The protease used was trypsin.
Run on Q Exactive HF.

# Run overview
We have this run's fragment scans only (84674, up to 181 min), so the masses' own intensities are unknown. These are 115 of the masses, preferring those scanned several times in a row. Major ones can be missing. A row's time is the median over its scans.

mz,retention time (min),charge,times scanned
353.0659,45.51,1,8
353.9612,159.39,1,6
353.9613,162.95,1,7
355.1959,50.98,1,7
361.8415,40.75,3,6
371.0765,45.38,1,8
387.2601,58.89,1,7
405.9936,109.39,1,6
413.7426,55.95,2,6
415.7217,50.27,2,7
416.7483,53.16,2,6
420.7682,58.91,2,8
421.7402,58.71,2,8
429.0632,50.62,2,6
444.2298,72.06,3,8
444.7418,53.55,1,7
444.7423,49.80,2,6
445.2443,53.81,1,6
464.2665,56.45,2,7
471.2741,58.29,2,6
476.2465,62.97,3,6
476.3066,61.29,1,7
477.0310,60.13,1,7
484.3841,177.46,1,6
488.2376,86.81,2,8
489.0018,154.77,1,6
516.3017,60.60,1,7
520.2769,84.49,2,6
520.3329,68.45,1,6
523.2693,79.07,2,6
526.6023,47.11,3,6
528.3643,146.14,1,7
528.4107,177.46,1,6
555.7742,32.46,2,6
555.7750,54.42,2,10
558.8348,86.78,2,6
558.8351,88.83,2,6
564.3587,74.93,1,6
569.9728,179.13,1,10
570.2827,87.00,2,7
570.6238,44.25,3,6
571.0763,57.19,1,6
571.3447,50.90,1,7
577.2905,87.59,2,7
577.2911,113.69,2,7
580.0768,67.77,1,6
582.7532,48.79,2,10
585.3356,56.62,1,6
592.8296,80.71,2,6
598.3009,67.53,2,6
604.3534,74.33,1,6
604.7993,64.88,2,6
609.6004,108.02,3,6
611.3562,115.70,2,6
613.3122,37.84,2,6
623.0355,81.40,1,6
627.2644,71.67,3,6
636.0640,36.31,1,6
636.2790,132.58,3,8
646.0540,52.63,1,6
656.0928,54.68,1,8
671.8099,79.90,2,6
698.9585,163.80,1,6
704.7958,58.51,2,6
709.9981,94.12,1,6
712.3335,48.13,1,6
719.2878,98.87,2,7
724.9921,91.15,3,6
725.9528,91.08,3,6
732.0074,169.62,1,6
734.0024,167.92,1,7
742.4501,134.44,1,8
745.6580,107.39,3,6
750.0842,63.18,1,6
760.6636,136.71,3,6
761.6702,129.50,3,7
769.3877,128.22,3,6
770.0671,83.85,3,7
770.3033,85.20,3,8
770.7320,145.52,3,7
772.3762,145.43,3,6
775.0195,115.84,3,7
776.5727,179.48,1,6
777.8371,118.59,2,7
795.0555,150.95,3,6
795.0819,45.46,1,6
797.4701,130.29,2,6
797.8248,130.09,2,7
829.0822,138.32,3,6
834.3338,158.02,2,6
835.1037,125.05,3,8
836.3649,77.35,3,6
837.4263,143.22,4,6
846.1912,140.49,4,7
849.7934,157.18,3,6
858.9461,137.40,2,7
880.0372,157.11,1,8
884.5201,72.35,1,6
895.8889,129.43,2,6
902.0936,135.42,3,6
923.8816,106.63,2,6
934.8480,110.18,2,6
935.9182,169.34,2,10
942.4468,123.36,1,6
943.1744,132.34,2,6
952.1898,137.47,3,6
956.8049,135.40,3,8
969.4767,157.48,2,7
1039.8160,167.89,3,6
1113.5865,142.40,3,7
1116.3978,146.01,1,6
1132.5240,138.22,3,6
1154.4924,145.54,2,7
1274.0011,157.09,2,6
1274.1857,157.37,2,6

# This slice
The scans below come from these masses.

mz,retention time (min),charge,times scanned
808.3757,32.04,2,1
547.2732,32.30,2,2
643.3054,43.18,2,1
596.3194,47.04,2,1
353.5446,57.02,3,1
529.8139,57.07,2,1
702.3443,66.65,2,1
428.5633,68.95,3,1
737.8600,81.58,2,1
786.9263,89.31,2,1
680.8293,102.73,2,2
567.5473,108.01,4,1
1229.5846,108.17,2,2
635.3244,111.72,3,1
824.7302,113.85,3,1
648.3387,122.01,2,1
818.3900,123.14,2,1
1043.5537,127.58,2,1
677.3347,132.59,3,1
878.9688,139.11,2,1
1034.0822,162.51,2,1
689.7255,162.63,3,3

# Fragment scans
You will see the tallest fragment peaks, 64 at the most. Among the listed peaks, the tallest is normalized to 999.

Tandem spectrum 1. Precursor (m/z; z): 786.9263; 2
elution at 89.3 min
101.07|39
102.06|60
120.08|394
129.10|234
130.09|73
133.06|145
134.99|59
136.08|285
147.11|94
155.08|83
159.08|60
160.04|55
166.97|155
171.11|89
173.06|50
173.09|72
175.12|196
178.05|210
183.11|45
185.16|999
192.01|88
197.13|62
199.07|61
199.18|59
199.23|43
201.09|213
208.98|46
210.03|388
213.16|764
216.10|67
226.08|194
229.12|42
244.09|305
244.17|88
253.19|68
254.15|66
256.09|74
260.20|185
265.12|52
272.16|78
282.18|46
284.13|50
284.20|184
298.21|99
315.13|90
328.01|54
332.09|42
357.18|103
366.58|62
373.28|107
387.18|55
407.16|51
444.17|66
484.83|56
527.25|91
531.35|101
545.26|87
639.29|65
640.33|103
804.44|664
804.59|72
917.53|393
Peak labels:
147.11 y1
260.20 y2
373.28 y3
531.35 y5
804.44 y8
917.53 y9
213.16 b2
284.20 b3
129.10 y1-H2O
130.09 y1-NH3
185.16 a2
254.15 internal LGT-H2O
272.16 internal LGT
298.21 internal AII
315.13 internal AEN
357.18 internal NEL
444.17 internal AENE
102.06 immonium E
Hits:
- LVAENELGTDSAIIK (confidence 99%)

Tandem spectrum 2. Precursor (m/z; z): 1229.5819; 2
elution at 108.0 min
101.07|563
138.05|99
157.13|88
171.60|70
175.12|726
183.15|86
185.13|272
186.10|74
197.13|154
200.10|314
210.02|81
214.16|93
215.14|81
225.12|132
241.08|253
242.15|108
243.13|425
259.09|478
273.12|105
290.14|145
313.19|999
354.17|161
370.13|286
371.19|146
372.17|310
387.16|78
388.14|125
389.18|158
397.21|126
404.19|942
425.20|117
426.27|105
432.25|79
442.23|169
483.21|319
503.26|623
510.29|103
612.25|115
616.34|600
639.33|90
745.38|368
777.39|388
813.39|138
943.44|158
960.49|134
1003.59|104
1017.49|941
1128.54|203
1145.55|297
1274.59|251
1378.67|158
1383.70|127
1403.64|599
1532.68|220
Peak labels:
175.12 y1
290.14 y2
404.19 y3
503.26 y4
616.34 y5
745.38 y6
1017.49 y9
1145.55 y10
1274.59 y11
1403.64 y12
1532.68 y13
185.13 b2
313.19 b3
426.27 b4
813.39 b7
273.12 y2-NH3
387.16 y3-NH3
943.44 y8-NH3
1128.54 y10-NH3
157.13 a2
200.10 internal AQ
214.16 internal QL-CO
215.14 internal LE-CO
225.12 internal LE-H2O
241.08 internal EE-H2O
242.15 internal QL
243.13 internal LE
259.09 internal EE
354.17 internal LEE-H2O
371.19 internal QLE
372.17 internal LEE
388.14 internal EEE
442.23 internal AQLE
101.07 immonium Q
Hits:
- IAQLEEELEEEQGNTELVNDR (confidence 99%)

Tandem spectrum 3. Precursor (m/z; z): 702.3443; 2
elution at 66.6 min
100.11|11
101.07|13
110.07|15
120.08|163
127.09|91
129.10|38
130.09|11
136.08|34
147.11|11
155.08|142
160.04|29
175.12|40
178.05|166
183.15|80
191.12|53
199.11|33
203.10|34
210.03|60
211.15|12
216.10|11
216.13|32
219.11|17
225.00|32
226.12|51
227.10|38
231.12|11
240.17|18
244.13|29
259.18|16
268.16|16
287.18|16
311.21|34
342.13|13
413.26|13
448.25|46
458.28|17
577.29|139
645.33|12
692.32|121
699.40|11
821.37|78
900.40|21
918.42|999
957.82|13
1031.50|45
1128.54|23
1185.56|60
Peak labels:
175.12 y1
448.25 y4
577.29 y5
692.32 y6
821.37 y7
918.42 y8
1031.50 y9
1128.54 y10
1185.56 y11
219.11 b2
900.40 y8-H2O
191.12 a2
127.09 internal GP-CO
155.08 internal GP
183.15 internal PL-CO
199.11 internal PE-CO
203.10 internal TT
211.15 internal PL
226.12 internal AGP
227.10 internal PE
268.16 internal GPL
342.13 internal PED
120.08 immonium F
Hits:
- FAGPLPEDEATTR (confidence 99%)

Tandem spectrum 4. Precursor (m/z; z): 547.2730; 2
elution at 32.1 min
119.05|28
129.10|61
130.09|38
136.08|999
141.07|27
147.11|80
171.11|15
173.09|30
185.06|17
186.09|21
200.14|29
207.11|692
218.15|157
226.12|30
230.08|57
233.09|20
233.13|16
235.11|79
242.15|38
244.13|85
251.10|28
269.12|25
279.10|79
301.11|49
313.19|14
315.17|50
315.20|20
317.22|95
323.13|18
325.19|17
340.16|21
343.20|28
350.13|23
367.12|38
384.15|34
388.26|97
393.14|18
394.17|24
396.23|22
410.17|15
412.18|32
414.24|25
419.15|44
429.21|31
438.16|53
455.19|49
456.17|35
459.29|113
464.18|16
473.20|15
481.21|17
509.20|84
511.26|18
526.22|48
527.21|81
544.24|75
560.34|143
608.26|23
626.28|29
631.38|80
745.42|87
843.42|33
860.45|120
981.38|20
Peak labels:
147.11 y1
244.13 b2
843.42 b8
129.10 y1-H2O
130.09 y1-NH3
233.09 y2-NH3
226.12 b2-H2O
Hits:
- KDGKLGEDCK picked at isotope +1 (confidence 25%)
- GLMDMSAIQK (confidence 15%)
More than one peptide fits the precursor and some of the fragments.

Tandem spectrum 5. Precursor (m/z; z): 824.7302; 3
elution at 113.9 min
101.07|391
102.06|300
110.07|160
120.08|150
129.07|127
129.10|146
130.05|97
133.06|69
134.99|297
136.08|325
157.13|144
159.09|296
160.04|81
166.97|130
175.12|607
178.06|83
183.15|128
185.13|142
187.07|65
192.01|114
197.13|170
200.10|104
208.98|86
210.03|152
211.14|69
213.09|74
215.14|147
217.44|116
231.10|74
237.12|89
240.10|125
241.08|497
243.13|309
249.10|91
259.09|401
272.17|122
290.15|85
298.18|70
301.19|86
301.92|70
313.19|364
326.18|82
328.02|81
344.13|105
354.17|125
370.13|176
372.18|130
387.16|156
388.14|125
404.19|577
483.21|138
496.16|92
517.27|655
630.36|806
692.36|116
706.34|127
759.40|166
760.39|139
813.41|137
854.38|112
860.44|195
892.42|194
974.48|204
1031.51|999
Peak labels: nothing assigned
Hits: no reliable match

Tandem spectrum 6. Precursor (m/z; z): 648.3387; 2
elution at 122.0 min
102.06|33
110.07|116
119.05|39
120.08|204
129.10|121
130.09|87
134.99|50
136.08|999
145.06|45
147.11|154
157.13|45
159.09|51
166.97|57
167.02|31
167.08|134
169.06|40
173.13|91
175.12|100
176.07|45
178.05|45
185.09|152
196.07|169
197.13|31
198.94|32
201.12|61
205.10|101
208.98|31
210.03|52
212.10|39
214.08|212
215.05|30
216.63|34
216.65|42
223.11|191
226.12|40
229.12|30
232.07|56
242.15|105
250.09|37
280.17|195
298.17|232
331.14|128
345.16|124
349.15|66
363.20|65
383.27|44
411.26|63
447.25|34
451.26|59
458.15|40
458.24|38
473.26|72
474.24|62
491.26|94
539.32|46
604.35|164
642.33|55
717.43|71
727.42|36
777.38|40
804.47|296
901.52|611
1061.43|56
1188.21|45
Peak labels:
147.11 y1
363.20 y3
491.26 y4
604.35 y5
717.43 y6
804.47 y7
901.52 y8
451.26 y8++
145.06 b2
129.10 y1-H2O
130.09 y1-NH3
473.26 y4-H2O
474.24 y4-NH3
214.08 b3-H2O
167.08 internal PS-H2O
173.13 internal SL-CO
185.09 internal PS
201.12 internal SL
232.07 internal QC
242.15 internal LQ
280.17 internal PSL-H2O
298.17 internal PSL
345.16 internal LQC
411.26 internal PSLL
458.24 internal LLQC
539.32 internal PSLLQ
642.33 internal PSLLQC
136.08 immonium Y
Hits:
- GSSYPSLLQCLK (confidence 90%)

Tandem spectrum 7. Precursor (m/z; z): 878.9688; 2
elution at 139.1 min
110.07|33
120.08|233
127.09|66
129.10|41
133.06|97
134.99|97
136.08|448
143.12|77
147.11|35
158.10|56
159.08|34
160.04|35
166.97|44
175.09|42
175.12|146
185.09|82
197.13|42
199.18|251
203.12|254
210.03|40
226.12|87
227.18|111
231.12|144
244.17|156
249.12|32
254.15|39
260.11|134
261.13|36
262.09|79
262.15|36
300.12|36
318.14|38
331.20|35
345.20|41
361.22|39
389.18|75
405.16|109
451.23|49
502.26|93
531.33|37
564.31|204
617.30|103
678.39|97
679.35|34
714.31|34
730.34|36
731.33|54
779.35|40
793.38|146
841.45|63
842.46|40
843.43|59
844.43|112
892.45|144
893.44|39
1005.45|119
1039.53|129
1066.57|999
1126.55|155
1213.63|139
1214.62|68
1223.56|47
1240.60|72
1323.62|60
Peak labels:
175.12 y1
262.15 y2
361.22 y3
531.33 y5
678.39 y6
1066.57 y9
1213.63 y10
227.18 b2
199.18 a2
389.18 internal PQY
120.08 immonium F
136.08 immonium Y
Hits:
- ILTTDFPQYFAVVSR (confidence 99%)

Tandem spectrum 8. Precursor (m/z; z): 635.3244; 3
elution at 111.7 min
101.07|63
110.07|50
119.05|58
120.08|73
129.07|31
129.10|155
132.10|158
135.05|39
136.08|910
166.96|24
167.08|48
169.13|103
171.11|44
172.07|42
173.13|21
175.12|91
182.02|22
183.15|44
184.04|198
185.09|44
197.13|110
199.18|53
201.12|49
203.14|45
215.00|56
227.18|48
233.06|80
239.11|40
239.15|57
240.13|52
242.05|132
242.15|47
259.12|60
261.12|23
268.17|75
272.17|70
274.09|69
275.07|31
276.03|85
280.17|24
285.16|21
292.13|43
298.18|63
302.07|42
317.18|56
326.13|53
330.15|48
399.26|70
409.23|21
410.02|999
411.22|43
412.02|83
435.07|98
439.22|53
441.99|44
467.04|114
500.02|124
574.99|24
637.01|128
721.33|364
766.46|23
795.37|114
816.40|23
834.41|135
Peak labels:
132.10 y1
203.14 y2
399.26 y4
261.12 b2
795.37 b7
330.15 b3-H2O
268.17 internal PVA
285.16 internal GLN
101.07 immonium Q
136.08 immonium Y
Hits:
- YPSYGLNYYQQKPVAL (confidence 65%)

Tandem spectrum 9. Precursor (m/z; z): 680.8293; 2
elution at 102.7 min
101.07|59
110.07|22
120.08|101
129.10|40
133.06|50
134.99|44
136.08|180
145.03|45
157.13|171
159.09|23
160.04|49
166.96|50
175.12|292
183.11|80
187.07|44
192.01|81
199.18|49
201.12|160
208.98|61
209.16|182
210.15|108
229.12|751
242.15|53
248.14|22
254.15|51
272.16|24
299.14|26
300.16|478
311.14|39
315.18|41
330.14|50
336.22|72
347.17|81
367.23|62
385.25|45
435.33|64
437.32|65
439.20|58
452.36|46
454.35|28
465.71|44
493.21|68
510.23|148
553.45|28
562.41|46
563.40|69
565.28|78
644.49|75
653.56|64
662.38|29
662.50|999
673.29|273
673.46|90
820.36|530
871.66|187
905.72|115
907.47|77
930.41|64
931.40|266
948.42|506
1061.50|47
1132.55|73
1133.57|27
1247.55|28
Peak labels:
175.12 y1
347.17 y3
510.23 y4
673.29 y5
820.36 y6
948.42 y7
1061.50 y8
1132.55 y9
1247.55 y10
229.12 b2
300.16 b3
330.14 y3-NH3
493.21 y4-NH3
930.41 y7-H2O
931.40 y7-NH3
465.71 y7-H2O++
201.12 a2
272.16 a3
187.07 internal DA
242.15 internal IQ
311.14 internal FY
439.20 internal QFY
101.07 immonium Q
120.08 immonium F
136.08 immonium Y
Hits:
- LDAIQFYYGDR (confidence 99%)

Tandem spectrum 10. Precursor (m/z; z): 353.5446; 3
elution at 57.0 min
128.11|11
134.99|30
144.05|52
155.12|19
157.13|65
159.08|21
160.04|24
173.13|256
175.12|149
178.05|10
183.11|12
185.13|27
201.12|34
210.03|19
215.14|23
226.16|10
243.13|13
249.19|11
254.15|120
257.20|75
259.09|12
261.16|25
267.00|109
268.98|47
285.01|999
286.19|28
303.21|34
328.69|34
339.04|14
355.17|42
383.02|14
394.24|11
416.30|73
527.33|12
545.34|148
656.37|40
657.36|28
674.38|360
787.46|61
Peak labels:
416.30 y3
545.34 y4
674.38 y5
787.46 y6
394.24 y6++
185.13 b2
527.33 y4-H2O
656.37 y5-H2O
657.36 y5-NH3
328.69 y5-H2O++
254.15 b3-H2O
157.13 a2
Hits:
- IASLEERLK (confidence 95%)

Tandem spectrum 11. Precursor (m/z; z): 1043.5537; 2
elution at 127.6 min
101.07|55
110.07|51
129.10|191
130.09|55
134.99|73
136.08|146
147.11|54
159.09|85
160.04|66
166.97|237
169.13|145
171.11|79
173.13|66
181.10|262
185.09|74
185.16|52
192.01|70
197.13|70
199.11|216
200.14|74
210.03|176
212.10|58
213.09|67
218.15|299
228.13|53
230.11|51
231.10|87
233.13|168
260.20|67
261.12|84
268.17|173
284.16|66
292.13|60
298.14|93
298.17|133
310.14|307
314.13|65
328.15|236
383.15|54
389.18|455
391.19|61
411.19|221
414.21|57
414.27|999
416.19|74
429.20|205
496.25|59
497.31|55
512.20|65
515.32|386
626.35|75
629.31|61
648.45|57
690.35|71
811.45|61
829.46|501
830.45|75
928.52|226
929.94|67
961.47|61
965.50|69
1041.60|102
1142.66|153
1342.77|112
Peak labels:
147.11 y1
218.15 y2
414.27 y4
515.32 y5
829.46 y7
928.52 y8
1041.60 y9
1142.66 y10
1342.77 y12
129.10 y1-H2O
130.09 y1-NH3
200.14 y2-H2O
497.31 y5-H2O
626.35 y6-NH3
811.45 y7-H2O
298.14 b3-H2O
173.13 a2
268.17 internal PVA
298.17 internal TPV
310.14 internal PTE-H2O
314.13 internal DPT
328.15 internal PTE
414.21 internal VWQ
416.19 internal WQT
429.20 internal PTET
629.31 internal PTETSL
101.07 immonium Q
159.09 immonium W
Hits:
- ISDPTETSLTLVWQTPVAK (confidence 99%)

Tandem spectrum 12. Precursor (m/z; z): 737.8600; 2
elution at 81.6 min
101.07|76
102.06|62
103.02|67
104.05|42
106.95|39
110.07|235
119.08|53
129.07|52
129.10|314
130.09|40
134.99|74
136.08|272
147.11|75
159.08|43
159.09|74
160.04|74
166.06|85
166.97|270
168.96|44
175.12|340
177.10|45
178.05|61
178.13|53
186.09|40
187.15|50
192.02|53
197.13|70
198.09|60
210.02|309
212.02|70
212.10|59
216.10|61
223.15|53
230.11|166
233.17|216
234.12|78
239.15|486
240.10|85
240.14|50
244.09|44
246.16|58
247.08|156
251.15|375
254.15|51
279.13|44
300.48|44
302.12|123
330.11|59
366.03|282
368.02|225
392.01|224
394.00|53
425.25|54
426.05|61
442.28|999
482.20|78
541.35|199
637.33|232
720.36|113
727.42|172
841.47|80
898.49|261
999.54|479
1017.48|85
Peak labels:
175.12 y1
246.16 y2
442.28 y4
541.35 y5
727.42 y6
841.47 y7
898.49 y8
999.54 y9
247.08 b2
425.25 y4-NH3
330.11 b3-H2O
101.07 immonium Q
104.05 immonium M
159.09 immonium W
Hits:
- MDTQTGNWVPVAR (confidence 99%)

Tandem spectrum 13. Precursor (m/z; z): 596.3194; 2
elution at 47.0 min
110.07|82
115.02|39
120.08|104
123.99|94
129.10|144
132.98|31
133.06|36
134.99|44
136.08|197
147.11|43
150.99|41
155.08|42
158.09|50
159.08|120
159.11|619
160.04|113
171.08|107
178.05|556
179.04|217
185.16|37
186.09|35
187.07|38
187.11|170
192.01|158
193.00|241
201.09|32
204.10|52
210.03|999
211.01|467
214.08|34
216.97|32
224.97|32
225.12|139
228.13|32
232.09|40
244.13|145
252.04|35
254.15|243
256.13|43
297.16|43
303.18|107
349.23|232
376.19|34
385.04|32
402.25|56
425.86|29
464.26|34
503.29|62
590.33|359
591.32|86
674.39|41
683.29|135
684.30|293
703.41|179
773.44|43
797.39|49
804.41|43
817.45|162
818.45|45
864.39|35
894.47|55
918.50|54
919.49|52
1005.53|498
Peak labels:
303.18 y3
402.25 y4
503.29 y5
590.33 y6
703.41 y7
817.45 y8
918.50 y9
1005.53 y10
187.11 b2
158.09 y1-NH3
256.13 b3-H2O
159.11 a2
Hits:
- SVSTNLSTVGAR (confidence 99%)

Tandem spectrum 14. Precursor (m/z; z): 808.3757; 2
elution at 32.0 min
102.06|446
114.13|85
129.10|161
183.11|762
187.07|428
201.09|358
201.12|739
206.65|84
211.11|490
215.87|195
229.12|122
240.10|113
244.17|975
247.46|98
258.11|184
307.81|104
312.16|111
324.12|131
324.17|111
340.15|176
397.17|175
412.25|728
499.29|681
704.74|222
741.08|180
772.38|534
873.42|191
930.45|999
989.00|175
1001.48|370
Peak labels:
244.17 y2
412.25 y4
499.29 y5
772.38 y8
873.42 y9
930.45 y10
1001.48 y11
229.12 b2
129.10 y1-H2O
211.11 b2-H2O
340.15 b3-H2O
397.17 b4-H2O
102.06 a1
201.12 a2
187.07 internal EG
201.09 internal AE
240.10 internal EGA-H2O
258.11 internal EGA
Hits:
- EVEGAEAGTSADSPAPK (confidence 99%)

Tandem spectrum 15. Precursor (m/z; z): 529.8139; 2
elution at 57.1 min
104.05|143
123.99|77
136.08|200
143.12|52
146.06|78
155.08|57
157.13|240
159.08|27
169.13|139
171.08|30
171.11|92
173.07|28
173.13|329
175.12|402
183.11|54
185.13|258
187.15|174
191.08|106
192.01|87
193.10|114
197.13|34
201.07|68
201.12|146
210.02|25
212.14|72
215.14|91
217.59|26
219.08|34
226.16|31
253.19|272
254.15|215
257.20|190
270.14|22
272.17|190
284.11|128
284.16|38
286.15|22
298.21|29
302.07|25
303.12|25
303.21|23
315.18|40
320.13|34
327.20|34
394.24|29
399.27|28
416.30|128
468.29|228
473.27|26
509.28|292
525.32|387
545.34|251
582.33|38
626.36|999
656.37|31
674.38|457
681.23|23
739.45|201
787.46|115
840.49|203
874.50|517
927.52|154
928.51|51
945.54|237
Same neutral mass as scan 10, at another charge and at about the same time. The peaks in common include scan 10's b2, y3, y4, y5, y6 and y6++.
Peak labels:
416.30 y3
545.34 y4
674.38 y5
787.46 y6
394.24 y6++
874.50 y7
945.54 y8
473.27 y8++
185.13 b2
399.27 y3-NH3
656.37 y5-H2O
927.52 y8-H2O
928.51 y8-NH3
254.15 b3-H2O
157.13 a2
Hits:
- IASLEERLK (confidence 98%)
Likely interfering peptide: MSTITGPVPR, 2+, precursor 529.79. Ions: y1 175.12, b2 219.08, y2 272.17, b3 320.13, y4 468.29, y5 525.32, y6 626.36, y7 739.45, y8 840.49

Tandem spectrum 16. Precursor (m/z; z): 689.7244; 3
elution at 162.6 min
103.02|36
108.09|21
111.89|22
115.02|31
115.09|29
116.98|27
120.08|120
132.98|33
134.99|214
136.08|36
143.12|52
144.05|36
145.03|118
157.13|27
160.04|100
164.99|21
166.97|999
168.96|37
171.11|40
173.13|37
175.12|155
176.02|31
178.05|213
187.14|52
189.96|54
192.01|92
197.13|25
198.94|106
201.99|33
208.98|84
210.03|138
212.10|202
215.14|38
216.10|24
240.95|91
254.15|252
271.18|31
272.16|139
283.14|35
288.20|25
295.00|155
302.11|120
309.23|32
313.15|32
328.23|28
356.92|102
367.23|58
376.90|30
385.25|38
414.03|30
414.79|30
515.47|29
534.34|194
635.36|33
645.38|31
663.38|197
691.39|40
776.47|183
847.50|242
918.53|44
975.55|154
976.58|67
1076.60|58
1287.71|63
Peak labels:
175.12 y1
288.20 y2
534.34 y4
663.38 y5
776.47 y6
847.50 y7
918.53 y8
975.55 y9
1076.60 y10
1287.71 y12
171.11 b2
272.16 b3
385.25 b4
271.18 y2-NH3
645.38 y5-H2O
635.36 y12-H2O++
254.15 b3-H2O
367.23 b4-H2O
143.12 a2
212.10 internal GGP
283.14 internal APN
313.15 internal PNT
120.08 immonium F
Hits:
- GLTLLGGPAPNTGAALEFVLR (confidence 99%)

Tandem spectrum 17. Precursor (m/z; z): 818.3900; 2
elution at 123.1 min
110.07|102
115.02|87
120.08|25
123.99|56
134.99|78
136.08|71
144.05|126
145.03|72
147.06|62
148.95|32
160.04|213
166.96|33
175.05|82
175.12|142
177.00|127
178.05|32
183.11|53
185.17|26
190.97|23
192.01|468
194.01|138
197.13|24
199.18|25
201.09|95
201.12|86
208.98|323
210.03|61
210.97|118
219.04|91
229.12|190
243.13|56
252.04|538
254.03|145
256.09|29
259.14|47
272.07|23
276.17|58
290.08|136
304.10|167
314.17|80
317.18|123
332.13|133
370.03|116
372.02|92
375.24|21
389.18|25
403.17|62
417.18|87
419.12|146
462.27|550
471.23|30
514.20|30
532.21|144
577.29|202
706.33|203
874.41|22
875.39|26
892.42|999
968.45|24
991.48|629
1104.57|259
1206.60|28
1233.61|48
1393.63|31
Peak labels:
175.12 y1
276.17 y2
375.24 y3
462.27 y4
577.29 y5
706.33 y6
892.42 y7
991.48 y8
1104.57 y9
1233.61 y10
229.12 b2
332.13 b3
403.17 b4
532.21 b5
259.14 y2-NH3
874.41 y7-H2O
875.39 y7-NH3
514.20 b5-H2O
201.12 a2
147.06 internal CA-CO
175.05 internal CA
201.09 internal AE
219.04 internal DC
243.13 internal EL
290.08 internal DCA
304.10 internal CAE
314.17 internal AEL
417.18 internal CAEL
419.12 internal DCAE
Hits:
- LDCAELVWEDSVTR (confidence 90%)

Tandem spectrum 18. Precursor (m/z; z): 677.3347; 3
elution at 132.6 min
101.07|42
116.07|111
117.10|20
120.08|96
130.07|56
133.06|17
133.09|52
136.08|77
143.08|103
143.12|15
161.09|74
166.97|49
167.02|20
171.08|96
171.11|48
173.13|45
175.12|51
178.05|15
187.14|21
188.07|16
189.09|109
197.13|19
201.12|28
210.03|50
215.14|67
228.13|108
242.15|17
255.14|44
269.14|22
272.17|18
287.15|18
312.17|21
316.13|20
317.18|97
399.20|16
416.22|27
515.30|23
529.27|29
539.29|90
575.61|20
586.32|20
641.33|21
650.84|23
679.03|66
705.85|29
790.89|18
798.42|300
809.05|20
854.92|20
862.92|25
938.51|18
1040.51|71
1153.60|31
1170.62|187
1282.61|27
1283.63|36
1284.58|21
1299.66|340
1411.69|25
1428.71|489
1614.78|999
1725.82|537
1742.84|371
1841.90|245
Peak labels:
175.12 y1
272.17 y2
515.30 y5
798.42 y7
529.27 y9++
1170.62 y10
1299.66 y11
1428.71 y12
1742.84 y14
1841.90 y15
189.09 b2
1614.78 b13
255.14 y2-NH3
312.17 y3-NH3
399.20 y4-NH3
1040.51 y9-NH3
1153.60 y10-NH3
641.33 y11-H2O++
1411.69 y12-NH3
705.85 y12-H2O++
1725.82 y14-NH3
862.92 y14-H2O++
171.08 b2-H2O
161.09 a2
173.13 internal TV-CO
201.12 internal TV
228.13 internal VQ
316.13 internal WE
101.07 immonium Q
Hits:
- STVQWEELCRPWVSGPR (confidence 90%)

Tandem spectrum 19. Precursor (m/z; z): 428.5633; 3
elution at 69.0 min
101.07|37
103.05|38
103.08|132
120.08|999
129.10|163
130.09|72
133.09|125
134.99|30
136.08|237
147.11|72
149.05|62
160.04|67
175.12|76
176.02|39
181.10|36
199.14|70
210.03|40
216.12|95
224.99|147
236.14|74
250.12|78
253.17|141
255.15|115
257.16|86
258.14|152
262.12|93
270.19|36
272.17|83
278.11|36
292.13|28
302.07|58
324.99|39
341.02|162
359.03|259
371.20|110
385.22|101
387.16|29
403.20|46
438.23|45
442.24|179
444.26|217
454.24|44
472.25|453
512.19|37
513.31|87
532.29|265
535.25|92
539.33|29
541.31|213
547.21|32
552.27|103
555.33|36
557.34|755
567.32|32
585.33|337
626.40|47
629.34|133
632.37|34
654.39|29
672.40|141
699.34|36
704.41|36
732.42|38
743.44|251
Peak labels:
147.11 y1
438.23 y3
552.27 y4
699.34 y5
270.19 b2
385.22 b3
472.25 b4
585.33 b5
129.10 y1-H2O
130.09 y1-NH3
257.16 y2-H2O
258.14 y2-NH3
535.25 y4-NH3
253.17 b2-NH3
454.24 b4-H2O
567.32 b5-H2O
444.26 a4
557.34 a5
101.07 immonium Q
120.08 immonium F
136.08 immonium Y
Hits:
- LRDSLFNYQK (confidence 99%)
Likely interfering peptide: RVDAVIPPYPR, 3+, precursor 428.25. Ions: y1 175.12, y2 272.17, b3 371.20, b4 442.24, y4 532.29, b5 541.31, y5 629.34, b6 654.39

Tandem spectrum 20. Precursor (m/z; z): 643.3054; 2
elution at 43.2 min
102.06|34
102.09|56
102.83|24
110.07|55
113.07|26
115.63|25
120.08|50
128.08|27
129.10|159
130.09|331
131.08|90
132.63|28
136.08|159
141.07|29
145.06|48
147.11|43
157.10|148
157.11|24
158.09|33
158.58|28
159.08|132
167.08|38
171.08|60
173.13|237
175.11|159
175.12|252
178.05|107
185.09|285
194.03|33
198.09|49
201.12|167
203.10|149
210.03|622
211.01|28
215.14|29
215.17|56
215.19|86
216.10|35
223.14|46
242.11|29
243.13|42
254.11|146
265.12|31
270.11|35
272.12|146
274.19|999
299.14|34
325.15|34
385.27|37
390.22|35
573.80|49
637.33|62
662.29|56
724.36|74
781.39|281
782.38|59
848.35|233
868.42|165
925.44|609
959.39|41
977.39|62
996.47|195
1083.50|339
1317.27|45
Peak labels:
175.12 y1
274.19 y2
637.33 y5
724.36 y6
781.39 y7
868.42 y8
925.44 y9
996.47 y10
1083.50 y11
203.10 b2
157.11 y1-H2O
158.09 y1-NH3
185.09 b2-H2O
272.12 b3-H2O
175.11 a2
131.08 internal SA-CO
141.07 internal SA-H2O
145.06 internal GS
159.08 internal SA
198.09 internal SAG-H2O
216.10 internal SAG
120.08 immonium F
Hits:
- TTSAGSGSFTDVR (confidence 99%)

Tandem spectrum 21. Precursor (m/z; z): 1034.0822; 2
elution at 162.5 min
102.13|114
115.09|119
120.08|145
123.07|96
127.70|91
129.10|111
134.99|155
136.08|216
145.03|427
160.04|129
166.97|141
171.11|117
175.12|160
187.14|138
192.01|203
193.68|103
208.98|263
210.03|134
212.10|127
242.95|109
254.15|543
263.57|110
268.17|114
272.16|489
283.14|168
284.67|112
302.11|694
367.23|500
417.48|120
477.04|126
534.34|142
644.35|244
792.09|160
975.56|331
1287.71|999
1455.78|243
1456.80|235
The same neutral mass as scan 16, at another charge and at about the same time. Recurring here: scan 16's b2, b3, y1, y4, y9 and y12.
Peak labels:
175.12 y1
534.34 y4
975.56 y9
1287.71 y12
644.35 y12++
1455.78 y14
171.11 b2
272.16 b3
254.15 b3-H2O
367.23 b4-H2O
212.10 internal PN
283.14 internal APN
120.08 immonium F
Hits:
- GLTLLGGPAPNTGAALEFVLR (confidence 90%)

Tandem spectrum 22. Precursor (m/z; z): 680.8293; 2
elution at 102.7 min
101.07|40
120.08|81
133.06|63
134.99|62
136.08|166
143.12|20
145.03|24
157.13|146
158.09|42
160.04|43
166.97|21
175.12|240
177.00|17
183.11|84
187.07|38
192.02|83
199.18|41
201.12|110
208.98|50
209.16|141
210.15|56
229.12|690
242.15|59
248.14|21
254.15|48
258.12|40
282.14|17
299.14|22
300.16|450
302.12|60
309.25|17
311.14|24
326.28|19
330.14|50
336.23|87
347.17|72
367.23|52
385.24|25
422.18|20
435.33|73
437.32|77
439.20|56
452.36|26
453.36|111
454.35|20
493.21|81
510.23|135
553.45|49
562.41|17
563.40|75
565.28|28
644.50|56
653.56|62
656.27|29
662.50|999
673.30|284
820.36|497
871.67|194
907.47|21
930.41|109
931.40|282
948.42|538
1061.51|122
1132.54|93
The same precursor as scan 9 and at about the same time. Shared peaks include that scan's y1, y3, y4, y5, y6, y7, y8 and y9.
Peak labels:
175.12 y1
347.17 y3
510.23 y4
673.30 y5
820.36 y6
948.42 y7
1061.51 y8
1132.54 y9
229.12 b2
300.16 b3
158.09 y1-NH3
330.14 y3-NH3
493.21 y4-NH3
656.27 y5-NH3
930.41 y7-H2O
931.40 y7-NH3
282.14 b3-H2O
201.12 a2
187.07 internal DA
242.15 internal IQ
311.14 internal FY
439.20 internal QFY
101.07 immonium Q
120.08 immonium F
136.08 immonium Y
Hits:
- LDAIQFYYGDR (confidence 99%)

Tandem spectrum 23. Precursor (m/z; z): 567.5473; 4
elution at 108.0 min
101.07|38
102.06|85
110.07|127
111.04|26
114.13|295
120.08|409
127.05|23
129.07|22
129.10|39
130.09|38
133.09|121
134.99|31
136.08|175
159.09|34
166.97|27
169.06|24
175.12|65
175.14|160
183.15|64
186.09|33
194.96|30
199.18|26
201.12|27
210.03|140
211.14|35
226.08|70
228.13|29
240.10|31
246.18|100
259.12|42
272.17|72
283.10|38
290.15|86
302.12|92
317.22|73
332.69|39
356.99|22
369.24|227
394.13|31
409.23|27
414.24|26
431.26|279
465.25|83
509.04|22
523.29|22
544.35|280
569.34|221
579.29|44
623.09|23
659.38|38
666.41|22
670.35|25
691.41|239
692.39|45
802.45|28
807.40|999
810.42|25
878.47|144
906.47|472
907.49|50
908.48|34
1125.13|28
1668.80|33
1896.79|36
Peak labels:
175.14 y1
246.18 y2
317.22 y3
431.26 y4
544.35 y5
691.41 y6
465.25 b4
579.29 b5
290.15 b5++
807.40 b7
906.47 b8
414.24 y4-NH3
802.45 y7-NH3
114.13 a1
878.47 a8
186.09 internal NA
228.13 internal NI
101.07 immonium Q
102.06 immonium E
110.07 immonium H
120.08 immonium F
Hits:
- (me2)-LGEHNIDVLEGNEQFINAAK(me2) (confidence 90%)

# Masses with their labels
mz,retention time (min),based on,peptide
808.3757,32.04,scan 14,EVEGAEAGTSADSPAPK
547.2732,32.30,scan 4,KDGKLGEDCK picked at isotope +1 (only a guess)
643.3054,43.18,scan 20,TTSAGSGSFTDVR
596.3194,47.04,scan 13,SVSTNLSTVGAR
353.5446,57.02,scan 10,IASLEERLK
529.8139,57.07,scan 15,IASLEERLK
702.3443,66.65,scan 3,FAGPLPEDEATTR
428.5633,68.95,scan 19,LRDSLFNYQK
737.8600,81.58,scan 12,MDTQTGNWVPVAR
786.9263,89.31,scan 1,LVAENELGTDSAIIK
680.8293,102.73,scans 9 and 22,LDAIQFYYGDR
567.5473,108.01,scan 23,(me2)-LGEHNIDVLEGNEQFINAAK(me2)
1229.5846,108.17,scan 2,IAQLEEELEEEQGNTELVNDR
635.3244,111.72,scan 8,YPSYGLNYYQQKPVAL (uncertain)
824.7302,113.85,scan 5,unassigned
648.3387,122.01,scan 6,GSSYPSLLQCLK
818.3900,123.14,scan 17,LDCAELVWEDSVTR
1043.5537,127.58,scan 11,ISDPTETSLTLVWQTPVAK
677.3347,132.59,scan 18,STVQWEELCRPWVSGPR
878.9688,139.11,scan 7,ILTTDFPQYFAVVSR
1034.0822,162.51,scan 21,GLTLLGGPAPNTGAALEFVLR
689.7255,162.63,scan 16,GLTLLGGPAPNTGAALEFVLR